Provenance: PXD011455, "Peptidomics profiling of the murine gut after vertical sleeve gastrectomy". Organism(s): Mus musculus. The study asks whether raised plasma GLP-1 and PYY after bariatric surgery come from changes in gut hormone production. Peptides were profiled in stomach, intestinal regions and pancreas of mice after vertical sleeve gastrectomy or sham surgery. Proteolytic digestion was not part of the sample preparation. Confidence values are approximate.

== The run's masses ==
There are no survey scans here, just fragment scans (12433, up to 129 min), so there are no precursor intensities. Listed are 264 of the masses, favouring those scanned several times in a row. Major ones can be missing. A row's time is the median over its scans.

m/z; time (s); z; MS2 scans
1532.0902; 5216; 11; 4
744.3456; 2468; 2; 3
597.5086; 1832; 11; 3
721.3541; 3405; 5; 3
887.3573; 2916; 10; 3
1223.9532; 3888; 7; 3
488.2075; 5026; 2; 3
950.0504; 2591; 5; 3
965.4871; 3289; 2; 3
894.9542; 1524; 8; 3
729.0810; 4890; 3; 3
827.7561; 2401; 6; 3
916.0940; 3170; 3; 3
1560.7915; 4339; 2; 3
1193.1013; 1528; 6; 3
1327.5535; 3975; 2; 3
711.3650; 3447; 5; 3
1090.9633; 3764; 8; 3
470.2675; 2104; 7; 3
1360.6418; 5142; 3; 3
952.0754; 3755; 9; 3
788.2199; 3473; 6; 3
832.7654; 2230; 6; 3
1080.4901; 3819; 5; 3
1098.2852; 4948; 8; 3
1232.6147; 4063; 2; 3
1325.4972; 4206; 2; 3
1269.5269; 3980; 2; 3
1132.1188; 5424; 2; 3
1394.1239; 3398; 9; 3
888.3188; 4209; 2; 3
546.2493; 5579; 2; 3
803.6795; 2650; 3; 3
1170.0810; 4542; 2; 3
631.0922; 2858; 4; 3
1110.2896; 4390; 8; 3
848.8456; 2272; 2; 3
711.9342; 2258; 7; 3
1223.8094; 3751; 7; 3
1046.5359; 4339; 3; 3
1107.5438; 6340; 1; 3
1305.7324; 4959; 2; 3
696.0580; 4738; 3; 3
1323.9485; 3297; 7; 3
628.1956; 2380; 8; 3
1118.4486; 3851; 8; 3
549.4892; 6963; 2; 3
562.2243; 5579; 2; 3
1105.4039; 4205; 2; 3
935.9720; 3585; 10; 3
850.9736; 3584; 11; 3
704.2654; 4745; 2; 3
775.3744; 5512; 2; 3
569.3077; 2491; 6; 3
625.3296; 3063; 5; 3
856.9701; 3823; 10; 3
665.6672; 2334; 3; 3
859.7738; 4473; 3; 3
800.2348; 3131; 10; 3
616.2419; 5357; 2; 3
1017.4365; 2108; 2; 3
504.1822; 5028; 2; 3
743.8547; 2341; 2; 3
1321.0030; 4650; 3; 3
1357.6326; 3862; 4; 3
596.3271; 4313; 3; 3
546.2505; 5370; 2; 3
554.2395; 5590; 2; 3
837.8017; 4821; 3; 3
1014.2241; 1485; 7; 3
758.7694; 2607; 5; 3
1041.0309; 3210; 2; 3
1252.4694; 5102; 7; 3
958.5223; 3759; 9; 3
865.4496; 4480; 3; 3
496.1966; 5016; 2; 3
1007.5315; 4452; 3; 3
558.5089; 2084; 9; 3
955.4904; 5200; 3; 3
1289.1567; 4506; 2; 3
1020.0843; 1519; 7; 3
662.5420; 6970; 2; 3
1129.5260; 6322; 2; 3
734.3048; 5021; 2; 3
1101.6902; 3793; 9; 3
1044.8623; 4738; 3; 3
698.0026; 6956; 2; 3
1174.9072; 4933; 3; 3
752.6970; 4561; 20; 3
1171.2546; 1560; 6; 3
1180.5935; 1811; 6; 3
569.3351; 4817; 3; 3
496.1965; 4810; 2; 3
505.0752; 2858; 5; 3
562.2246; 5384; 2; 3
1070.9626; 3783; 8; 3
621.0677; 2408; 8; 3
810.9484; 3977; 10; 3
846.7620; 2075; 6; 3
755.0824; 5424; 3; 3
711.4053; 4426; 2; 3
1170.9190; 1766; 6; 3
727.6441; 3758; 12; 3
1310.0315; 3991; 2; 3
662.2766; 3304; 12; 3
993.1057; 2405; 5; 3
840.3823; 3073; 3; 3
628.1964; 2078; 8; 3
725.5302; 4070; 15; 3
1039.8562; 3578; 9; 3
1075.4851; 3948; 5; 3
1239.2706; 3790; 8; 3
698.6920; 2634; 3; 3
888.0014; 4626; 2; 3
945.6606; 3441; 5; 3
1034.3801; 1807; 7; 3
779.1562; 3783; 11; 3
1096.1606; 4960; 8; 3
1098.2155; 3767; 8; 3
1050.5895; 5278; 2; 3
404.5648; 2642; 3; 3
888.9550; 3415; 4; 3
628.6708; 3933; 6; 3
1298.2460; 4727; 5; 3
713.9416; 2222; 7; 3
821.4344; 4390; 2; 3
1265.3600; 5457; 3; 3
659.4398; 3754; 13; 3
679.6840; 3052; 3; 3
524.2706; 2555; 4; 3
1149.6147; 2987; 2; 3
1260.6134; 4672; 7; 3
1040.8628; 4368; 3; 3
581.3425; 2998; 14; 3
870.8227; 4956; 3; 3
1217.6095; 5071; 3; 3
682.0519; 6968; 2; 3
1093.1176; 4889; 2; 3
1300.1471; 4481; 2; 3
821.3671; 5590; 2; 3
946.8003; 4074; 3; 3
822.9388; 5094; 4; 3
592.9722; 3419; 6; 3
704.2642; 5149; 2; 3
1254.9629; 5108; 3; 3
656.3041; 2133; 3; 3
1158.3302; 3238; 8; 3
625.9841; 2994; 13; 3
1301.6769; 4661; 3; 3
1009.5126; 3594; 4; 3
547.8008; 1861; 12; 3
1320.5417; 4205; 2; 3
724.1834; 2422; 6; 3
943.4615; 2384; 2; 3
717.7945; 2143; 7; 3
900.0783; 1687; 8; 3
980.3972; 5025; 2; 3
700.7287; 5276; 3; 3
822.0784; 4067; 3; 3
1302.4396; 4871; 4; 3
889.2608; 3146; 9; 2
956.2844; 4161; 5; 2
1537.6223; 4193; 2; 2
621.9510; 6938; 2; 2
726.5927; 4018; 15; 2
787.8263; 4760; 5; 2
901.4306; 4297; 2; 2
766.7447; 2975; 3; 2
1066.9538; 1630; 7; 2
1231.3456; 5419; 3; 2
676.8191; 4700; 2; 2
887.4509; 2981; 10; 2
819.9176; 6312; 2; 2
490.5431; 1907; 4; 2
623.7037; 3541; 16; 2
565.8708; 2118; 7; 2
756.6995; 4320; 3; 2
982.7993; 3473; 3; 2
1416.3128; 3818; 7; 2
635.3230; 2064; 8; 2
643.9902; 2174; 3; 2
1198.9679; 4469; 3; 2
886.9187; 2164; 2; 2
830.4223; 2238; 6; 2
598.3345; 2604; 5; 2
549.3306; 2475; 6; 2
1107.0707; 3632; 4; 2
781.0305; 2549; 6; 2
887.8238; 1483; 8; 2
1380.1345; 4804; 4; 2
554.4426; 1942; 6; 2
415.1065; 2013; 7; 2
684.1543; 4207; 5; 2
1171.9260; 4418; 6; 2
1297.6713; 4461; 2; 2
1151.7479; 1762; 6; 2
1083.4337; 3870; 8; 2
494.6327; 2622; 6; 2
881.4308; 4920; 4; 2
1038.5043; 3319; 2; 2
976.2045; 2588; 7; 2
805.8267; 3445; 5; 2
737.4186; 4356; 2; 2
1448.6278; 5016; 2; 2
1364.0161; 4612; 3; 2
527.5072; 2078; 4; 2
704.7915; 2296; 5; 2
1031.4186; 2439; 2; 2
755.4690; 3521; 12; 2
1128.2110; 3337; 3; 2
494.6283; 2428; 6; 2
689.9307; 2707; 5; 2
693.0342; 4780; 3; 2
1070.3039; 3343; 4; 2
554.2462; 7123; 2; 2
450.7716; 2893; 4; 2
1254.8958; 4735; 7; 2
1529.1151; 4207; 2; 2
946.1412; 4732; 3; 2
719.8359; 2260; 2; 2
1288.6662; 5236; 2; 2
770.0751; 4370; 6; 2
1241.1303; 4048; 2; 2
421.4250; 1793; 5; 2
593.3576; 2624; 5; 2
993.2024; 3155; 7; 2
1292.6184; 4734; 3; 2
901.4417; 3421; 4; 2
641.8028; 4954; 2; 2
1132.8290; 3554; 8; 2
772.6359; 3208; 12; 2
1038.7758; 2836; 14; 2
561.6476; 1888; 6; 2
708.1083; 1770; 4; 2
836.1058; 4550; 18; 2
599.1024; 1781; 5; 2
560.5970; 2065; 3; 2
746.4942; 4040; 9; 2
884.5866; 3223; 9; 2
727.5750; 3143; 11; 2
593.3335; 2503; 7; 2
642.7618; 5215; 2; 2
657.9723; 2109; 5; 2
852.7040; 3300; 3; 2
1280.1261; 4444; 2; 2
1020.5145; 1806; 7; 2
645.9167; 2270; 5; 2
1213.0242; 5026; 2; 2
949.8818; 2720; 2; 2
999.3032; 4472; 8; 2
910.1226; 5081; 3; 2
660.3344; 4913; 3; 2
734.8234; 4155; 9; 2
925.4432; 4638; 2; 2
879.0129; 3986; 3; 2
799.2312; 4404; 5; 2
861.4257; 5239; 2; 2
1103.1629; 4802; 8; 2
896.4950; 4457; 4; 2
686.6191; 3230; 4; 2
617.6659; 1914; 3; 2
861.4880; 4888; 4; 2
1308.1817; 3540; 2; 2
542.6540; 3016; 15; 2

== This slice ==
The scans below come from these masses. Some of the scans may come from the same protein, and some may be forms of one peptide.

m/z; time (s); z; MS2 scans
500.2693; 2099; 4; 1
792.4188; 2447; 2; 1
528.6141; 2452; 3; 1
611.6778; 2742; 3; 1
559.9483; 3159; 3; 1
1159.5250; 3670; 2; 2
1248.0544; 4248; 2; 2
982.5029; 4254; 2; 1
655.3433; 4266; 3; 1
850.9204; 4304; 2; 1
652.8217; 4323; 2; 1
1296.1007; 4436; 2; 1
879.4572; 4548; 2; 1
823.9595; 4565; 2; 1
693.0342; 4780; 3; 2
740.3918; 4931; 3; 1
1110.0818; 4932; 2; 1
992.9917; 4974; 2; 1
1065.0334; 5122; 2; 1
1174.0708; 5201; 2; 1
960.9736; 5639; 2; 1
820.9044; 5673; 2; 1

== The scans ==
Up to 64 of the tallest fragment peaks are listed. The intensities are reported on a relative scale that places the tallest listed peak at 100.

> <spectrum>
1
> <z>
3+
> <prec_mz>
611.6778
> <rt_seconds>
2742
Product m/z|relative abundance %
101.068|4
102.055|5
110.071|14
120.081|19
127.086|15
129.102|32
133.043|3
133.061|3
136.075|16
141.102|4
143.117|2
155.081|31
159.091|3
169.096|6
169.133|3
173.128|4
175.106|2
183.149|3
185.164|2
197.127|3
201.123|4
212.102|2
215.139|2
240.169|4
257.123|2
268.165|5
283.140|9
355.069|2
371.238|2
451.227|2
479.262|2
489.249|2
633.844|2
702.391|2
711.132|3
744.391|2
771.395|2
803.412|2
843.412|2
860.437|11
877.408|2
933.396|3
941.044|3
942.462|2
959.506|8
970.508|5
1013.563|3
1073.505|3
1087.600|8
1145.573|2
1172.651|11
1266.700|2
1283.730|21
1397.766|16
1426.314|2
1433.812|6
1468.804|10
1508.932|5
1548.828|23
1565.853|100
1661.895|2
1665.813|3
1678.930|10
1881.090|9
Suggested sequence: GPLPANPVKVGC[+57.0215]QRLLN
Match probability: 99%
Matched peaks: 133.061: y1 | 803.412: y6 | 860.437: y7 | 959.506: y8 | 1087.600: y9 | 1283.730: y11 | 1397.766: y12 | 1468.804: y13 | 1565.853: y14 | 1678.930: y15 | 155.081: b2 | 268.165: b3 | 843.412: y7-NH3 | 1266.700: y11-NH3 | 1548.828: y14-NH3 | 127.086: a2 | 240.169: a3 | 141.102: internal-PA-CO | 169.096: internal-PA | 169.133: internal-PV-CO | 197.127: internal-PV | 212.102: internal-NP | 283.140: internal-PAN | 479.262: internal-PANPV | 133.043: Imm-C(cam)

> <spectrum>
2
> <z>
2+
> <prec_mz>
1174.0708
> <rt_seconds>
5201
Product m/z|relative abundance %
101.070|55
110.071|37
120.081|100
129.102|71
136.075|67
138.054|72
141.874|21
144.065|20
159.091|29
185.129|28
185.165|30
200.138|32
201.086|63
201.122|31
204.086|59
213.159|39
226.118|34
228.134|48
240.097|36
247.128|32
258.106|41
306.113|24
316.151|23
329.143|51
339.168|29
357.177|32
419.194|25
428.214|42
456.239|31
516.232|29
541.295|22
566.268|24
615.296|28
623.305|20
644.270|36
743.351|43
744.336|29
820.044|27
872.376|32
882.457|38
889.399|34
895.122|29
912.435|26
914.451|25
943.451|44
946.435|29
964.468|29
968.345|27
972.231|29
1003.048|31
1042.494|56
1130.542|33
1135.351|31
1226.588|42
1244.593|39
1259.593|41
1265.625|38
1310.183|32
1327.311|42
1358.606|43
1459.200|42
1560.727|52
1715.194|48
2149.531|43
Suggested sequence: SMSLLDNQGLAEVSDIAEQVLD
Match probability: 90%
Matched peaks: 247.128: y2 | 306.113: b3 | 419.194: b4 | 889.399: b8 | 946.435: b9 | 1130.542: b11 | 1259.593: b12 | 1560.727: b15 | 456.239: y4-H2O | 743.351: b7-H2O | 744.336: b7-NH3 | 872.376: b8-NH3 | 1042.494: b10-NH3 | 101.070: Imm-Q

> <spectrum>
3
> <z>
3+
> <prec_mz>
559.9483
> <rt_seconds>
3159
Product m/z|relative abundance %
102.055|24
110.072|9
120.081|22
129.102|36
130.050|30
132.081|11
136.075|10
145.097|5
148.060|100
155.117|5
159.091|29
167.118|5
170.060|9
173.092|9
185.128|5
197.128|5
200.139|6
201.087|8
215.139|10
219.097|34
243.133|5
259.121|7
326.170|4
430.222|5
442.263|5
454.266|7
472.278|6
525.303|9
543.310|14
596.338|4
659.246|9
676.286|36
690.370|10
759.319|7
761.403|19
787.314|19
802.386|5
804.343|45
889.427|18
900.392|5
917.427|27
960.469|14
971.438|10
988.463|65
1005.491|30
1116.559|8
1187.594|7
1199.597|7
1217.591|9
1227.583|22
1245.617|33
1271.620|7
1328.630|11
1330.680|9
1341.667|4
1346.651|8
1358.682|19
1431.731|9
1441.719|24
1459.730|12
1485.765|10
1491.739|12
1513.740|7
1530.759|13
Suggested sequence: WSRMDQLAKELTAE
Match probability: 99%
Matched peaks: 148.060: y1 | 219.097: y2 | 690.370: y6 | 761.403: y7 | 1491.739: y13 | 430.222: b3 | 676.286: b5 | 804.343: b6 | 917.427: b7 | 988.463: b8 | 1116.559: b9 | 1358.682: b11 | 1459.730: b12 | 1530.759: b13 | 130.050: y1-H2O | 201.087: y2-H2O | 787.314: b6-NH3 | 900.392: b7-NH3 | 971.438: b8-NH3 | 1227.583: b10-H2O | 1341.667: b11-NH3 | 1441.719: b12-H2O | 1513.740: b13-NH3 | 889.427: a7 | 960.469: a8 | 1431.731: a12 | 145.097: internal-TA-CO | 173.092: internal-TA | 185.128: internal-LA | 197.128: internal-LT-H2O | 200.139: internal-AK | 215.139: internal-LT | 243.133: internal-EL | 442.263: internal-LAKE | 472.278: internal-KELT | 102.055: Imm-E | 159.091: Imm-W

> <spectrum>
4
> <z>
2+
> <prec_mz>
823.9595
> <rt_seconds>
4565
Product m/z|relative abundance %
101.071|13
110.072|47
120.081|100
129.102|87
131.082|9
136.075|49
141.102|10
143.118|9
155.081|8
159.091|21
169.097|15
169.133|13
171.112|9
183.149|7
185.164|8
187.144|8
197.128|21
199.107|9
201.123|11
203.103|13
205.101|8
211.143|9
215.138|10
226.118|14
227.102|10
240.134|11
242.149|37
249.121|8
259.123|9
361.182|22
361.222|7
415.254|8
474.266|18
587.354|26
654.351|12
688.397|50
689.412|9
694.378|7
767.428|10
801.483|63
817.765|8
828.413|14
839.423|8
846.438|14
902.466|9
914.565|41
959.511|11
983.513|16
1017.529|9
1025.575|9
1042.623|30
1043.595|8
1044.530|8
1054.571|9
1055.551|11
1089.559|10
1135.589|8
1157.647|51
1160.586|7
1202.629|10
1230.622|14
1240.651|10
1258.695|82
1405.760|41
Suggested sequence: AGIFTDQLLTLLRGE
Match probability: 99%
Matched peaks: 361.182: y3 | 474.266: y4 | 587.354: y5 | 688.397: y6 | 801.483: y7 | 914.565: y8 | 1042.623: y9 | 1157.647: y10 | 1258.695: y11 | 1405.760: y12 | 242.149: b3 | 846.438: b8 | 959.511: b9 | 694.378: y12-H2O^2 | 828.413: b8-H2O | 101.071: a2 | 143.118: internal-GI-CO | 171.112: internal-GI | 187.144: internal-LT-CO | 197.128: internal-LT-H2O | 215.138: internal-LT | 249.121: internal-FT | 120.081: Imm-F

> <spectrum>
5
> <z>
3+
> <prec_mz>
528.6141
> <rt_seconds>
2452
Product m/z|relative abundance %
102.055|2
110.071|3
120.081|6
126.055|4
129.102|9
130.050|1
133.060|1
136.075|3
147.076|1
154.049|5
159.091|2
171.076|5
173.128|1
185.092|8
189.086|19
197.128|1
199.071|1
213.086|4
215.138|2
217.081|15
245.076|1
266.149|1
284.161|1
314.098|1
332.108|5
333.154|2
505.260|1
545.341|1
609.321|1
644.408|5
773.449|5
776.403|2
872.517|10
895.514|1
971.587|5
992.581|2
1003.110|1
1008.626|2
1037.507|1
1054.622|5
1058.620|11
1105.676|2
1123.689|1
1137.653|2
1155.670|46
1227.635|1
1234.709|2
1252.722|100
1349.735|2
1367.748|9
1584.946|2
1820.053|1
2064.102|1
Suggested sequence: SEDPPSVVEVRKLE
Match probability: 99%
Matched peaks: 545.341: y4 | 644.408: y5 | 773.449: y6 | 872.517: y7 | 971.587: y8 | 1058.620: y9 | 1155.670: y10 | 1252.722: y11 | 1367.748: y12 | 217.081: b2 | 332.108: b3 | 130.050: y1-H2O | 1137.653: y10-H2O | 1234.709: y11-H2O | 1349.735: y12-H2O | 199.071: b2-H2O | 314.098: b3-H2O | 189.086: a2 | 185.092: internal-PS | 213.086: internal-DP | 245.076: internal-ED | 266.149: internal-PSV-H2O | 284.161: internal-PSV | 609.321: internal-PPSVVE | 102.055: Imm-E

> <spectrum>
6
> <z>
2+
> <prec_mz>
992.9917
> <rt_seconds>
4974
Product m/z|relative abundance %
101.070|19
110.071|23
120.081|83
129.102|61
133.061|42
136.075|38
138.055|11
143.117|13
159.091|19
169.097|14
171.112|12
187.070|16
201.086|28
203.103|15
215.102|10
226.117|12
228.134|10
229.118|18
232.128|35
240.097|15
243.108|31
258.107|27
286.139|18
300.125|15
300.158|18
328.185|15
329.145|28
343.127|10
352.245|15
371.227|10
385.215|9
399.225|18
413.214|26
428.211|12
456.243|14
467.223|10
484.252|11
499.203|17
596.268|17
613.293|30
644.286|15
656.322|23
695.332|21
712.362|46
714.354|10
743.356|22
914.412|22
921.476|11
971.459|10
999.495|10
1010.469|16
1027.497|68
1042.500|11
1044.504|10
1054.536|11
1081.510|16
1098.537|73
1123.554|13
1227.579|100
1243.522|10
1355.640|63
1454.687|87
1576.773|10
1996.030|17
Suggested sequence: NQGLAEVSDIAEQVLDAVN
Match probability: 99%
Matched peaks: 133.061: y1 | 232.128: y2 | 243.108: b2 | 300.125: b3 | 413.214: b4 | 484.252: b5 | 613.293: b6 | 712.362: b7 | 914.412: b9 | 1027.497: b10 | 1098.537: b11 | 1227.579: b12 | 1355.640: b13 | 215.102: y2-NH3 | 286.139: y3-NH3 | 1054.536: y10-NH3 | 467.223: b5-NH3 | 596.268: b6-NH3 | 695.332: b7-NH3 | 1010.469: b10-NH3 | 1081.510: b11-NH3 | 385.215: a4 | 143.117: internal-GL-CO | 171.112: internal-GL | 187.070: internal-DA | 201.086: internal-AE | 228.134: internal-QV | 229.118: internal-EV | 240.097: internal-EQ-H2O | 258.107: internal-EQ | 328.185: internal-VLD | 329.145: internal-AEQ | 399.225: internal-VLDA | 428.211: internal-AEQV | 456.243: internal-QVLD | 101.070: Imm-Q

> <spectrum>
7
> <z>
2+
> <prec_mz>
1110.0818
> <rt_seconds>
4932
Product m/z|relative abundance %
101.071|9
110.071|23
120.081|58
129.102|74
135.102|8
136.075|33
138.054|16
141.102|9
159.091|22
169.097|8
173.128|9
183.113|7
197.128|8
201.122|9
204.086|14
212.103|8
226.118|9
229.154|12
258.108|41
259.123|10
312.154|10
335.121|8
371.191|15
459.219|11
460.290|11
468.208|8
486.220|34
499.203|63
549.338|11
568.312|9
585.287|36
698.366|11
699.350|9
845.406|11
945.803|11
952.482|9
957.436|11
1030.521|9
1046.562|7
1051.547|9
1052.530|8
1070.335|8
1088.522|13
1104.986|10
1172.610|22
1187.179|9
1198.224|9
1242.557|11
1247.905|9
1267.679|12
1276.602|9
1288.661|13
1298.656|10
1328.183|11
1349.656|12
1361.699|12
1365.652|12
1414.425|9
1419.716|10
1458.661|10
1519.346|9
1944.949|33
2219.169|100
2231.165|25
Suggested sequence: [+42.0106]-SGALDVLQMKEEDVLKFLAA
Match probability: 90%
Matched peaks: 549.338: y5 | 258.108: b3 | 371.191: b4 | 486.220: b5 | 585.287: b6 | 698.366: b7 | 1458.661: b13 | 468.208: b5-H2O | 2219.169: prec | 460.290: internal-KFLA | 101.071: Imm-Q | 120.081: Imm-F

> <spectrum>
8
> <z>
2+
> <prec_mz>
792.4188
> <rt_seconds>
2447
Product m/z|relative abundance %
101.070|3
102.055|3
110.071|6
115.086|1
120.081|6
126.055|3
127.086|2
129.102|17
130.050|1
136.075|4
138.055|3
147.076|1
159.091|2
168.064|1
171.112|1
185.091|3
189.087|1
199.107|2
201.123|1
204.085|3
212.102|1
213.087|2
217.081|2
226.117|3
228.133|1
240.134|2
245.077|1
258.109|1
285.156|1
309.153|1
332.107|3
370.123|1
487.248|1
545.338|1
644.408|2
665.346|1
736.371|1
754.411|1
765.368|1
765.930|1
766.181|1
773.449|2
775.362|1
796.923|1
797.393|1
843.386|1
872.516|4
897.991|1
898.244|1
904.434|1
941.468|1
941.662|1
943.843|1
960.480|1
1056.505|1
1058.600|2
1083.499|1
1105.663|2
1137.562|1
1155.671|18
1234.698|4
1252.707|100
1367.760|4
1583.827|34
The same neutral mass as scan 5, in a different charge state and at about the same time. Recurring here: that scan's b3, y4, y5, y6, y7, y10, y11 and y12.
Suggested sequence: SEDPPSVVEVRKLE
Match probability: 99%
Matched peaks: 545.338: y4 | 644.408: y5 | 773.449: y6 | 872.516: y7 | 1155.671: y10 | 1252.707: y11 | 1367.760: y12 | 217.081: b2 | 332.107: b3 | 130.050: y1-H2O | 1234.698: y11-H2O | 189.087: a2 | 1583.827: prec | 185.091: internal-PS | 213.087: internal-DP | 245.077: internal-ED | 102.055: Imm-E

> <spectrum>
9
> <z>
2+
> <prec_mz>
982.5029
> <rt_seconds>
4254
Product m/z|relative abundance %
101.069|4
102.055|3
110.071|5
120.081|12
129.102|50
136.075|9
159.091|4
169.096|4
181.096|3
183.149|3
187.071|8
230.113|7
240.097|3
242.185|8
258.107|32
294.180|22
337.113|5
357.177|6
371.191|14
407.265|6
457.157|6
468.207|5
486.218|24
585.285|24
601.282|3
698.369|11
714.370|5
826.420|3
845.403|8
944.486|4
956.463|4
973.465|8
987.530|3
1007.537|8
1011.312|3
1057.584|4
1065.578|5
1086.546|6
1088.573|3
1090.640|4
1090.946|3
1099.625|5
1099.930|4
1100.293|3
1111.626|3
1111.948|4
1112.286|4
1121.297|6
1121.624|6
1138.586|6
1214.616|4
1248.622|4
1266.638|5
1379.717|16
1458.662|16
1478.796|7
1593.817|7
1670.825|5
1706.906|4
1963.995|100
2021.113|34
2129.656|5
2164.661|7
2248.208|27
Against scan 7, the neutral mass is about 255.16 Da lighter. Shared peaks include that scan's b3, b4, b5, b6, b7 and b13. Moved by the same mass: that scan's y5 to 294.180 (y2 here).
Suggested sequence: [+42.0106]-SGALDVLQMKEEDVLKF
Match probability: 99%
Matched peaks: 294.180: y2 | 407.265: y3 | 1007.537: y8 | 1138.586: y9 | 1266.638: y10 | 1379.717: y11 | 1478.796: y12 | 1593.817: y13 | 1706.906: y14 | 187.071: b2 | 258.107: b3 | 371.191: b4 | 486.218: b5 | 585.285: b6 | 698.369: b7 | 826.420: b8 | 1214.616: b11 | 1458.662: b13 | 1670.825: b15 | 1248.622: y10-H2O | 240.097: b3-H2O | 468.207: b5-H2O | 102.055: a1 | 230.113: a3 | 1963.995: prec | 242.185: internal-LK | 357.177: internal-GALD | 120.081: Imm-F

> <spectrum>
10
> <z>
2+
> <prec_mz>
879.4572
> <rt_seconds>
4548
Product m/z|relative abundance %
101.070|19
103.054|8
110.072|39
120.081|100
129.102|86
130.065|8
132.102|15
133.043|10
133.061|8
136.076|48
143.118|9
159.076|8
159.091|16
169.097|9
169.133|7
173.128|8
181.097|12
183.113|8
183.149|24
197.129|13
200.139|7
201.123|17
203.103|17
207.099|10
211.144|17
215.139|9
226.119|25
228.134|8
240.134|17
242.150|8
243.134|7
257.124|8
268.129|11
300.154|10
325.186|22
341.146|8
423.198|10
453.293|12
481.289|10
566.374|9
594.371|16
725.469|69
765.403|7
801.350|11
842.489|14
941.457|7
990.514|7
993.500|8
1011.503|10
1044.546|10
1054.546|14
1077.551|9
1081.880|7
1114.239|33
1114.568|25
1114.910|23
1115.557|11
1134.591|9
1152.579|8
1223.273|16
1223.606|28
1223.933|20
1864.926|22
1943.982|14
Suggested sequence: no peptide assigned

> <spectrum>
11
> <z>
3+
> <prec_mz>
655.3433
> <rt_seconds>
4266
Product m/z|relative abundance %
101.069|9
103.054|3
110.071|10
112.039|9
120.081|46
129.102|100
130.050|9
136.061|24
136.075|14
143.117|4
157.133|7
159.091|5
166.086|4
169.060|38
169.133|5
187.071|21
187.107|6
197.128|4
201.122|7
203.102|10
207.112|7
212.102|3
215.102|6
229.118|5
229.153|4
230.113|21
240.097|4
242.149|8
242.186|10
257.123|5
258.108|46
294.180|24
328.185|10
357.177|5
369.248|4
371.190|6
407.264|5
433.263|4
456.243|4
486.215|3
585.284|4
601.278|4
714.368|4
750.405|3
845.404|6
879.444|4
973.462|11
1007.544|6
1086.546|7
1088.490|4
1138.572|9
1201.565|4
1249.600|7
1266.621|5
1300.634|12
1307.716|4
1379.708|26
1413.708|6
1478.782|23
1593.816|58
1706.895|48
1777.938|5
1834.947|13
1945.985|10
Same neutral mass as scan 9, in a different charge state and at about the same time. Recurring here: scan 9's y3, y8, y9, y10, y11, y12, y13 and y14.
Suggested sequence: [+42.0106]-SGALDVLQMKEEDVLKF
Match probability: 90%
Matched peaks: 166.086: y1 | 294.180: y2 | 407.264: y3 | 750.405: y6 | 879.444: y7 | 1007.544: y8 | 1138.572: y9 | 1266.621: y10 | 1379.708: y11 | 1478.782: y12 | 1593.816: y13 | 1706.895: y14 | 1777.938: y15 | 1834.947: y16 | 130.050: b1 | 187.071: b2 | 258.108: b3 | 371.190: b4 | 486.215: b5 | 585.284: b6 | 1249.600: y10-NH3 | 169.060: b2-H2O | 240.097: b3-H2O | 230.113: a3 | 187.107: internal-DV-CO | 201.122: internal-LD-CO | 215.102: internal-DV | 229.118: internal-LD | 242.149: internal-LQ | 242.186: internal-LK | 328.185: internal-LDV | 357.177: internal-GALD | 456.243: internal-DVLQ | 101.069: Imm-Q | 120.081: Imm-F

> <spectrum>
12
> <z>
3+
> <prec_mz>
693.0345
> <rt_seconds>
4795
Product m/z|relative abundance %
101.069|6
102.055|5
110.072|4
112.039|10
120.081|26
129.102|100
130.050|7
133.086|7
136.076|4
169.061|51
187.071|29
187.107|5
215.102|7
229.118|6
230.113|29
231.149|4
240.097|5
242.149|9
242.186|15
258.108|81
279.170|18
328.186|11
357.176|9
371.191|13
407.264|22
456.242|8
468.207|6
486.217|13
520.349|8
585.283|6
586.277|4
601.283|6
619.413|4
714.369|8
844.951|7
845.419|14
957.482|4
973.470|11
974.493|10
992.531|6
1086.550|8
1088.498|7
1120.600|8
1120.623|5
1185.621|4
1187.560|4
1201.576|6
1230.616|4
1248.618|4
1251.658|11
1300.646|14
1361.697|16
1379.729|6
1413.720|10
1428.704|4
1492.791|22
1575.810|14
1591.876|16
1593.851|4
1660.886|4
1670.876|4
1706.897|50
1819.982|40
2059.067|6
Compared with scan 11, this peptide measures about 113.07 Da heavier. The peaks in common include scan 11's b1, b2, b3, b4, b5 and b6. Moved by the same mass: scan 11's y2 to 407.264 (y3 here), y3 to 520.349 (y4 here), y7 to 992.531 (y8 here), y8 to 1120.623 (y9 here), y9 to 1251.658 (y10 here).
Suggested sequence: [+42.0106]-SGALDVLQMKEEDVLKFL
Match probability: 99%
Matched peaks: 279.170: y2 | 407.264: y3 | 520.349: y4 | 619.413: y5 | 992.531: y8 | 1120.623: y9 | 1251.658: y10 | 1379.729: y11 | 1591.876: y13 | 1706.897: y14 | 1819.982: y15 | 130.050: b1 | 187.071: b2 | 258.108: b3 | 371.191: b4 | 486.217: b5 | 585.283: b6 | 844.951: y14-H2O^2 | 169.061: b2-H2O | 240.097: b3-H2O | 468.207: b5-H2O | 102.055: a1 | 230.113: a3 | 187.107: internal-DV-CO | 215.102: internal-DV | 229.118: internal-LD | 242.149: internal-LQ | 242.186: internal-LK | 328.186: internal-LDV | 357.176: internal-GALD | 456.242: internal-DVLQ | 120.081: Imm-F

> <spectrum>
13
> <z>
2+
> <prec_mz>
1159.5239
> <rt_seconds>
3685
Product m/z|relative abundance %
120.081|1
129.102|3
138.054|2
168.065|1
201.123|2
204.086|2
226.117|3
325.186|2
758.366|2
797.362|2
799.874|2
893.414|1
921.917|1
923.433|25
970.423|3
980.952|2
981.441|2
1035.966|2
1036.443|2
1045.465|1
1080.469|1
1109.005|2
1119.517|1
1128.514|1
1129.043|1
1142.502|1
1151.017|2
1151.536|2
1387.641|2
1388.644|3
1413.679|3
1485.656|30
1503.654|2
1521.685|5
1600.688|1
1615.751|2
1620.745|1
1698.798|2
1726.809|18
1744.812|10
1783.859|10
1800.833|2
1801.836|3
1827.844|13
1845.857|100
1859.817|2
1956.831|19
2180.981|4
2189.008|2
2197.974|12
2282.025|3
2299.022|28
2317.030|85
Suggested sequence: unknown

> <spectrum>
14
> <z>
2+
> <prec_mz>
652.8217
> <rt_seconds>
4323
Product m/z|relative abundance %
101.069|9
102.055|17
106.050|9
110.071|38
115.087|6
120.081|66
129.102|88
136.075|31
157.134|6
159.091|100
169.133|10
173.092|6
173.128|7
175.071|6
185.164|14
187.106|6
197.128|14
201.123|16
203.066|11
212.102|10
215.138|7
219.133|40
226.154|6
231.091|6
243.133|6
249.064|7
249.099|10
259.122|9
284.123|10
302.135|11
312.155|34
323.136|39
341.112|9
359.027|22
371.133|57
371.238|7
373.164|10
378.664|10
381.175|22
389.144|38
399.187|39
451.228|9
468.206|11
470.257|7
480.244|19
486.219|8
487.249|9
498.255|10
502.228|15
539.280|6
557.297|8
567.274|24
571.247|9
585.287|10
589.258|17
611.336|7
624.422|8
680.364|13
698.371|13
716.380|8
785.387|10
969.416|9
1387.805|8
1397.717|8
Suggested sequence: DSWISPVDSVLS
Match probability: 99%
Matched peaks: 106.050: y1 | 219.133: y2 | 716.380: y7 | 203.066: b2 | 389.144: b3 | 502.228: b4 | 589.258: b5 | 785.387: b7 | 201.123: y2-H2O | 698.371: y7-H2O | 371.133: b3-H2O | 571.247: b5-H2O | 969.416: b9-H2O | 175.071: a2 | 284.123: internal-VDS-H2O | 302.135: internal-VDS | 312.155: internal-PVD | 399.187: internal-SPVD | 498.255: internal-PVDSV | 611.336: internal-PVDSVL | 159.091: Imm-W

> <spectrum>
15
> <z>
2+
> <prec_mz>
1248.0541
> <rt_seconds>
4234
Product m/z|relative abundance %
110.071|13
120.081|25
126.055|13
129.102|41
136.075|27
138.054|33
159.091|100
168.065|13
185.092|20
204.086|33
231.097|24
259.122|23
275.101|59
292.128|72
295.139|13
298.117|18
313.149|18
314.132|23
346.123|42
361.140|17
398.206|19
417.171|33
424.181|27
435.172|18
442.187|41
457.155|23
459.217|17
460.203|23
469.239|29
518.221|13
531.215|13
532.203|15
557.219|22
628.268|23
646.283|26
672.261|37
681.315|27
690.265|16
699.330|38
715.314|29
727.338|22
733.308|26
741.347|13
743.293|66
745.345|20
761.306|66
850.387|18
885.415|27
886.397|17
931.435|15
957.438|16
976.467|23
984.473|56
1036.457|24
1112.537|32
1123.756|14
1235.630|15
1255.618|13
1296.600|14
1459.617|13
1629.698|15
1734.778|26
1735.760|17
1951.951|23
Suggested sequence: TEDWSAAPTAQATEWVGATTEWS
Match probability: 90%
Matched peaks: 292.128: y2 | 850.387: y8 | 1036.457: y9 | 1734.778: y16 | 231.097: b2 | 346.123: b3 | 532.203: b4 | 690.265: b6 | 761.306: b7 | 1459.617: b14 | 733.308: y7-H2O | 672.261: b6-H2O | 743.293: b7-H2O | 417.171: internal-TEW | 469.239: internal-PTAQA | 518.221: internal-TTEW | 159.091: Imm-W

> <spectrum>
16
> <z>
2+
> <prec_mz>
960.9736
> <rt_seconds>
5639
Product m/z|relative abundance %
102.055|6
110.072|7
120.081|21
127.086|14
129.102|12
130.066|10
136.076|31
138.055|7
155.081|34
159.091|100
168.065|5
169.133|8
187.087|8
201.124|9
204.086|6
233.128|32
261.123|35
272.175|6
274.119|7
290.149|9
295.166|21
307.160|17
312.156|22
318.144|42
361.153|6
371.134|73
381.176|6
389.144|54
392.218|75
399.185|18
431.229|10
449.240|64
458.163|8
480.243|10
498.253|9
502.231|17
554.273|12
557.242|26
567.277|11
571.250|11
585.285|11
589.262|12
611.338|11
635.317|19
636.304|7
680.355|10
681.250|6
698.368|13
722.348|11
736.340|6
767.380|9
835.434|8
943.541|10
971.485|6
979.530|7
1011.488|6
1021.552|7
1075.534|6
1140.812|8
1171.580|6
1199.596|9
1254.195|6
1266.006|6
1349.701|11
Relative to scan 14, this peptide measures about 616.30 Da heavier. Shared peaks include scan 14's b3, b4 and b5. Moved by the same mass: that scan's y1 to 722.348 (y6 here), y2 to 835.434 (y7 here).
Suggested sequence: DSWISPVDSVLSWGPYL
Match probability: 99%
Matched peaks: 295.166: y2 | 392.218: y3 | 449.240: y4 | 635.317: y5 | 722.348: y6 | 835.434: y7 | 389.144: b3 | 502.231: b4 | 589.262: b5 | 1199.596: b11 | 431.229: y4-H2O | 371.134: b3-H2O | 571.250: b5-H2O | 767.380: b7-H2O | 361.153: a3 | 127.086: internal-GP-CO | 155.081: internal-GP | 201.124: internal-IS | 233.128: internal-PY-CO | 261.123: internal-PY | 274.119: internal-SW | 312.156: internal-PVD | 318.144: internal-GPY | 399.185: internal-SPVD | 498.253: internal-PVDSV | 611.338: internal-PVDSVL | 136.076: Imm-Y | 159.091: Imm-W

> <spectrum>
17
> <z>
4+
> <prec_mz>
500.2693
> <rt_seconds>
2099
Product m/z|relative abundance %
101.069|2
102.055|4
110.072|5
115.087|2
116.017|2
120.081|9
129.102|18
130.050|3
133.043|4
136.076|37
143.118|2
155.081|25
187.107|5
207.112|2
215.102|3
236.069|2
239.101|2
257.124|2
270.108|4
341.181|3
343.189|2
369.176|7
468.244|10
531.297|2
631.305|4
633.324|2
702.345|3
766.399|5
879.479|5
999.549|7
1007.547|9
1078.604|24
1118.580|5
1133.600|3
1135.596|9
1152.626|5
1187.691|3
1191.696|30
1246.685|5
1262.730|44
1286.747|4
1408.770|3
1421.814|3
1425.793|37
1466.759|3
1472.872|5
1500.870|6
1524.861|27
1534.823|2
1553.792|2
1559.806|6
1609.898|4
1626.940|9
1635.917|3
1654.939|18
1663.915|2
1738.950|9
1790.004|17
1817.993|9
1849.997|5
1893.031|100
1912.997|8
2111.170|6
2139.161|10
Suggested sequence: no confident match

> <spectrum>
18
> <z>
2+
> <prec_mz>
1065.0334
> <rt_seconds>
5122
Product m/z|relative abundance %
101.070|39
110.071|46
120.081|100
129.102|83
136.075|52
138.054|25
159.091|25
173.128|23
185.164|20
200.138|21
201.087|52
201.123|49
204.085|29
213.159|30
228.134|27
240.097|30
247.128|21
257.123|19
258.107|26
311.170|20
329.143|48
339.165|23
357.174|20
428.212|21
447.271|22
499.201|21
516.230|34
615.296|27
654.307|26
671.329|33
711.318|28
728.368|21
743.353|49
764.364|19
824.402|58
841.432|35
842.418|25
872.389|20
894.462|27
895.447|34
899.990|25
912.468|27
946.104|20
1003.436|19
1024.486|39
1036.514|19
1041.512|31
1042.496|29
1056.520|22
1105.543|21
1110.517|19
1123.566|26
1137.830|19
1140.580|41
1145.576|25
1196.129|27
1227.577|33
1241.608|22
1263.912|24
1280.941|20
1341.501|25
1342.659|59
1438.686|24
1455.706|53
Against scan 2, the neutral mass is about 218.07 Da lighter. The peaks in common include that scan's y2. Shifted by that mass: that scan's b4 to 201.123 (b2 here), b8 to 671.329 (b6 here), b9 to 728.368 (b7 here), b11 to 912.468 (b9 here), b12 to 1041.512 (b10 here).
Suggested sequence: SLLDNQGLAEVSDIAEQVLD
Match probability: 99%
Matched peaks: 247.128: y2 | 201.123: b2 | 671.329: b6 | 728.368: b7 | 841.432: b8 | 912.468: b9 | 1041.512: b10 | 1140.580: b11 | 1342.659: b13 | 1455.706: b14 | 654.307: b6-NH3 | 711.318: b7-NH3 | 824.402: b8-NH3 | 894.462: b9-H2O | 895.447: b9-NH3 | 1024.486: b10-NH3 | 1123.566: b11-NH3 | 1438.686: b14-NH3 | 173.128: a2 | 1056.520: prec-NH3^2 | 329.143: internal-AEQ | 339.165: internal-EQV-H2O | 357.174: internal-EQV | 428.212: internal-AEQV | 101.070: Imm-Q

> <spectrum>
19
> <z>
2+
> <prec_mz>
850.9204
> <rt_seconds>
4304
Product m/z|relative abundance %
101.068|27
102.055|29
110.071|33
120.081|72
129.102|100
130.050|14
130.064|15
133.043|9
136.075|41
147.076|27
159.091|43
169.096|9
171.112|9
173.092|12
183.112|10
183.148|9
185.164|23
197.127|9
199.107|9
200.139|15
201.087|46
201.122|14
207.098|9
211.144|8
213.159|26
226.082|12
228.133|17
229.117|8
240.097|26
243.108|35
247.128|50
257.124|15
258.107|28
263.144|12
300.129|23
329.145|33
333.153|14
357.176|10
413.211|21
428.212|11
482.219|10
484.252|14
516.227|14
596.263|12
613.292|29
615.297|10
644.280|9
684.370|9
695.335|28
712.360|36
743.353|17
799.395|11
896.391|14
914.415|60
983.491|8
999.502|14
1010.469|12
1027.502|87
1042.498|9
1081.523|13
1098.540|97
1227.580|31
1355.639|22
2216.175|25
Relative to scan 6, this peptide measures about 284.14 Da lighter. The peaks in common include that scan's b5, b6, b7, b9, b10, b11, b12 and b13.
Suggested sequence: NQGLAEVSDIAEQVLD
Match probability: 99%
Matched peaks: 247.128: y2 | 243.108: b2 | 300.129: b3 | 413.211: b4 | 484.252: b5 | 613.292: b6 | 712.360: b7 | 799.395: b8 | 914.415: b9 | 1027.502: b10 | 1098.540: b11 | 1227.580: b12 | 1355.639: b13 | 229.117: y2-H2O | 226.082: b2-NH3 | 596.263: b6-NH3 | 695.335: b7-NH3 | 1010.469: b10-NH3 | 1081.523: b11-NH3 | 684.370: a7 | 999.502: a10 | 329.145: internal-AEQ | 357.176: internal-EQV | 428.212: internal-AEQV | 102.055: Imm-E

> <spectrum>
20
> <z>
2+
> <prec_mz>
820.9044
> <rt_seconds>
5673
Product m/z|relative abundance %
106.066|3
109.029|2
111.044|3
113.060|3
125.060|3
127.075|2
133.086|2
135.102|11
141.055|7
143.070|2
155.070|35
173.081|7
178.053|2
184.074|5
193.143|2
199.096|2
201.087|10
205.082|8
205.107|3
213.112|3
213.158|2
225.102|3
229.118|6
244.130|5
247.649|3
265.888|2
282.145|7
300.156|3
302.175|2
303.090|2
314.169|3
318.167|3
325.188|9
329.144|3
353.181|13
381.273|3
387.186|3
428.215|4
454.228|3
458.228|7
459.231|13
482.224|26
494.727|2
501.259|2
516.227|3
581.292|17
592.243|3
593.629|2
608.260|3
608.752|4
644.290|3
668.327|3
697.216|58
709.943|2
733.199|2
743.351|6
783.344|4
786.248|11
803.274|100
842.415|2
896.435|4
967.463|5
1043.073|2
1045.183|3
Suggested sequence: [-17.0265]-QGLAEVSDIAEQVLDA
Match probability: 99%
Matched peaks: 205.082: y2 | 318.167: y3 | 282.145: b3 | 353.181: b4 | 482.224: b5 | 581.292: b6 | 668.327: b7 | 783.344: b8 | 896.435: b9 | 967.463: b10 | 300.156: y3-H2O | 325.188: a4 | 454.228: a5

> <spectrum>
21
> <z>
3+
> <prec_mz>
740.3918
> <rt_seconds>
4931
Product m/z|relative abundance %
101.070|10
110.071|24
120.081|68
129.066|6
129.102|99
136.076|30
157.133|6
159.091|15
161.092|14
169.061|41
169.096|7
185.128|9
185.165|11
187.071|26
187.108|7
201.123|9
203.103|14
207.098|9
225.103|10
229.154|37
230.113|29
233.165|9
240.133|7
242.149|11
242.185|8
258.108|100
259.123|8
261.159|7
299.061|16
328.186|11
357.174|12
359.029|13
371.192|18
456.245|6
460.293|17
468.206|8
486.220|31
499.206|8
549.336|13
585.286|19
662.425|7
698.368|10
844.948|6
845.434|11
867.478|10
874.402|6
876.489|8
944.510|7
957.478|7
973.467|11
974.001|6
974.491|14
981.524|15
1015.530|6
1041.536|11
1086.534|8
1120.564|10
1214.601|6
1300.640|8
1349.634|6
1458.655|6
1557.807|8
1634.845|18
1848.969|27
The same neutral mass as scan 7, at another charge and at about the same time. The peaks in common include that scan's b3, b4, b5, b6, b7, b13 and y5.
Suggested sequence: [+42.0106]-SGALDVLQMKEEDVLKFLAA
Match probability: 99%
Matched peaks: 161.092: y2 | 549.336: y5 | 662.425: y6 | 867.478: y15^2 | 1848.969: y16 | 981.524: y17^2 | 187.071: b2 | 258.108: b3 | 371.192: b4 | 486.220: b5 | 585.286: b6 | 698.368: b7 | 957.478: b9 | 1214.601: b11 | 1458.655: b13 | 169.061: b2-H2O | 468.206: b5-H2O | 230.113: a3 | 129.066: internal-GA | 157.133: internal-AL-CO | 185.128: internal-AL | 233.165: internal-FL-CO | 242.149: internal-LQ | 242.185: internal-LK | 261.159: internal-FL | 328.186: internal-LDV | 357.174: internal-GALD | 456.245: internal-DVLQ | 460.293: internal-KFLA | 101.070: Imm-Q | 120.081: Imm-F

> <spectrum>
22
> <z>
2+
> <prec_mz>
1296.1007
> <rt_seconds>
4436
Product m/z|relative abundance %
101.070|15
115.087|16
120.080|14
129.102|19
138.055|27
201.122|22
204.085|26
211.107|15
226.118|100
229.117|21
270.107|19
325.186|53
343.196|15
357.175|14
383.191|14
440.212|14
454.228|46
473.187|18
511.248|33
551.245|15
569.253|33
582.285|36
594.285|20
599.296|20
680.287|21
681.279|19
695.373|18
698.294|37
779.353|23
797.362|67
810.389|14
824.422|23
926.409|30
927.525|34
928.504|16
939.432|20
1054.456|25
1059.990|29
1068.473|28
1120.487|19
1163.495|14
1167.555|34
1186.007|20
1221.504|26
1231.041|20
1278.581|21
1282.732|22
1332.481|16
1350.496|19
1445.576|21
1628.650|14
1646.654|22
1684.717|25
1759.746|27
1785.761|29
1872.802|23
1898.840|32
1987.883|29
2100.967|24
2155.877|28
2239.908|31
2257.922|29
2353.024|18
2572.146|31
Suggested sequence: no reliable match

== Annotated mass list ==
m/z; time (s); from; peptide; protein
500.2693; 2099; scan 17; unlabelled; -
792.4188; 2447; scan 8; SEDPPSVVEVRKLE; Dpp7
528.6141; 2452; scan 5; SEDPPSVVEVRKLE; Dpp7
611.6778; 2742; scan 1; GPLPANPVKVGC[+57.0215]QRLLN; Dpp7
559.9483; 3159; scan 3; WSRMDQLAKELTAE; Chga
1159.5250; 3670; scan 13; unlabelled; -
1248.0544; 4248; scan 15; TEDWSAAPTAQATEWVGATTEWS; Rpsa
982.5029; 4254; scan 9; [+42.0106]-SGALDVLQMKEEDVLKF; Rpsa
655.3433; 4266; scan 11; [+42.0106]-SGALDVLQMKEEDVLKF; Rpsa
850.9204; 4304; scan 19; NQGLAEVSDIAEQVLD; Scpep1
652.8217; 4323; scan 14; DSWISPVDSVLS; Scpep1
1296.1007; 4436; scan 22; unlabelled; -
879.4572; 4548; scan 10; unlabelled; -
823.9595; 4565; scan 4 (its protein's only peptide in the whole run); AGIFTDQLLTLLRGE; Apoc2 (rests on one peptide)
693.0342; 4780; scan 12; [+42.0106]-SGALDVLQMKEEDVLKFL; Rpsa
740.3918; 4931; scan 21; [+42.0106]-SGALDVLQMKEEDVLKFLAA; Rpsa
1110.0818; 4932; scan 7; [+42.0106]-SGALDVLQMKEEDVLKFLAA; Rpsa
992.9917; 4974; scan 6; NQGLAEVSDIAEQVLDAVN; Scpep1
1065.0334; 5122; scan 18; SLLDNQGLAEVSDIAEQVLD; Scpep1
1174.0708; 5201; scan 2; SMSLLDNQGLAEVSDIAEQVLD; Scpep1
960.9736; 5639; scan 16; DSWISPVDSVLSWGPYL; Scpep1
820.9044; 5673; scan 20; [-17.0265]-QGLAEVSDIAEQVLDA; Scpep1

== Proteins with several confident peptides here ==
- Scans 1, 5 and 8: 2 peptides of Dipeptidyl peptidase 2 (Dpp7, Q9ET22). These scans cover residues 292-308 and 462-475 of its 506 residues.
- Scans 2, 6, 14, 16, 18, 19 and 20: 7 peptides of Retinoid-inducible serine carboxypeptidase (Scpep1, Q920A5). These scans cover residues 200-216 and 218-242 of its 452 residues.
- Scans 7, 9, 11, 12, 15 and 21: 4 peptides of Small ribosomal subunit protein uS2 (Rpsa, P14206). These scans cover residues 2-21 and 273-295 of its 295 residues.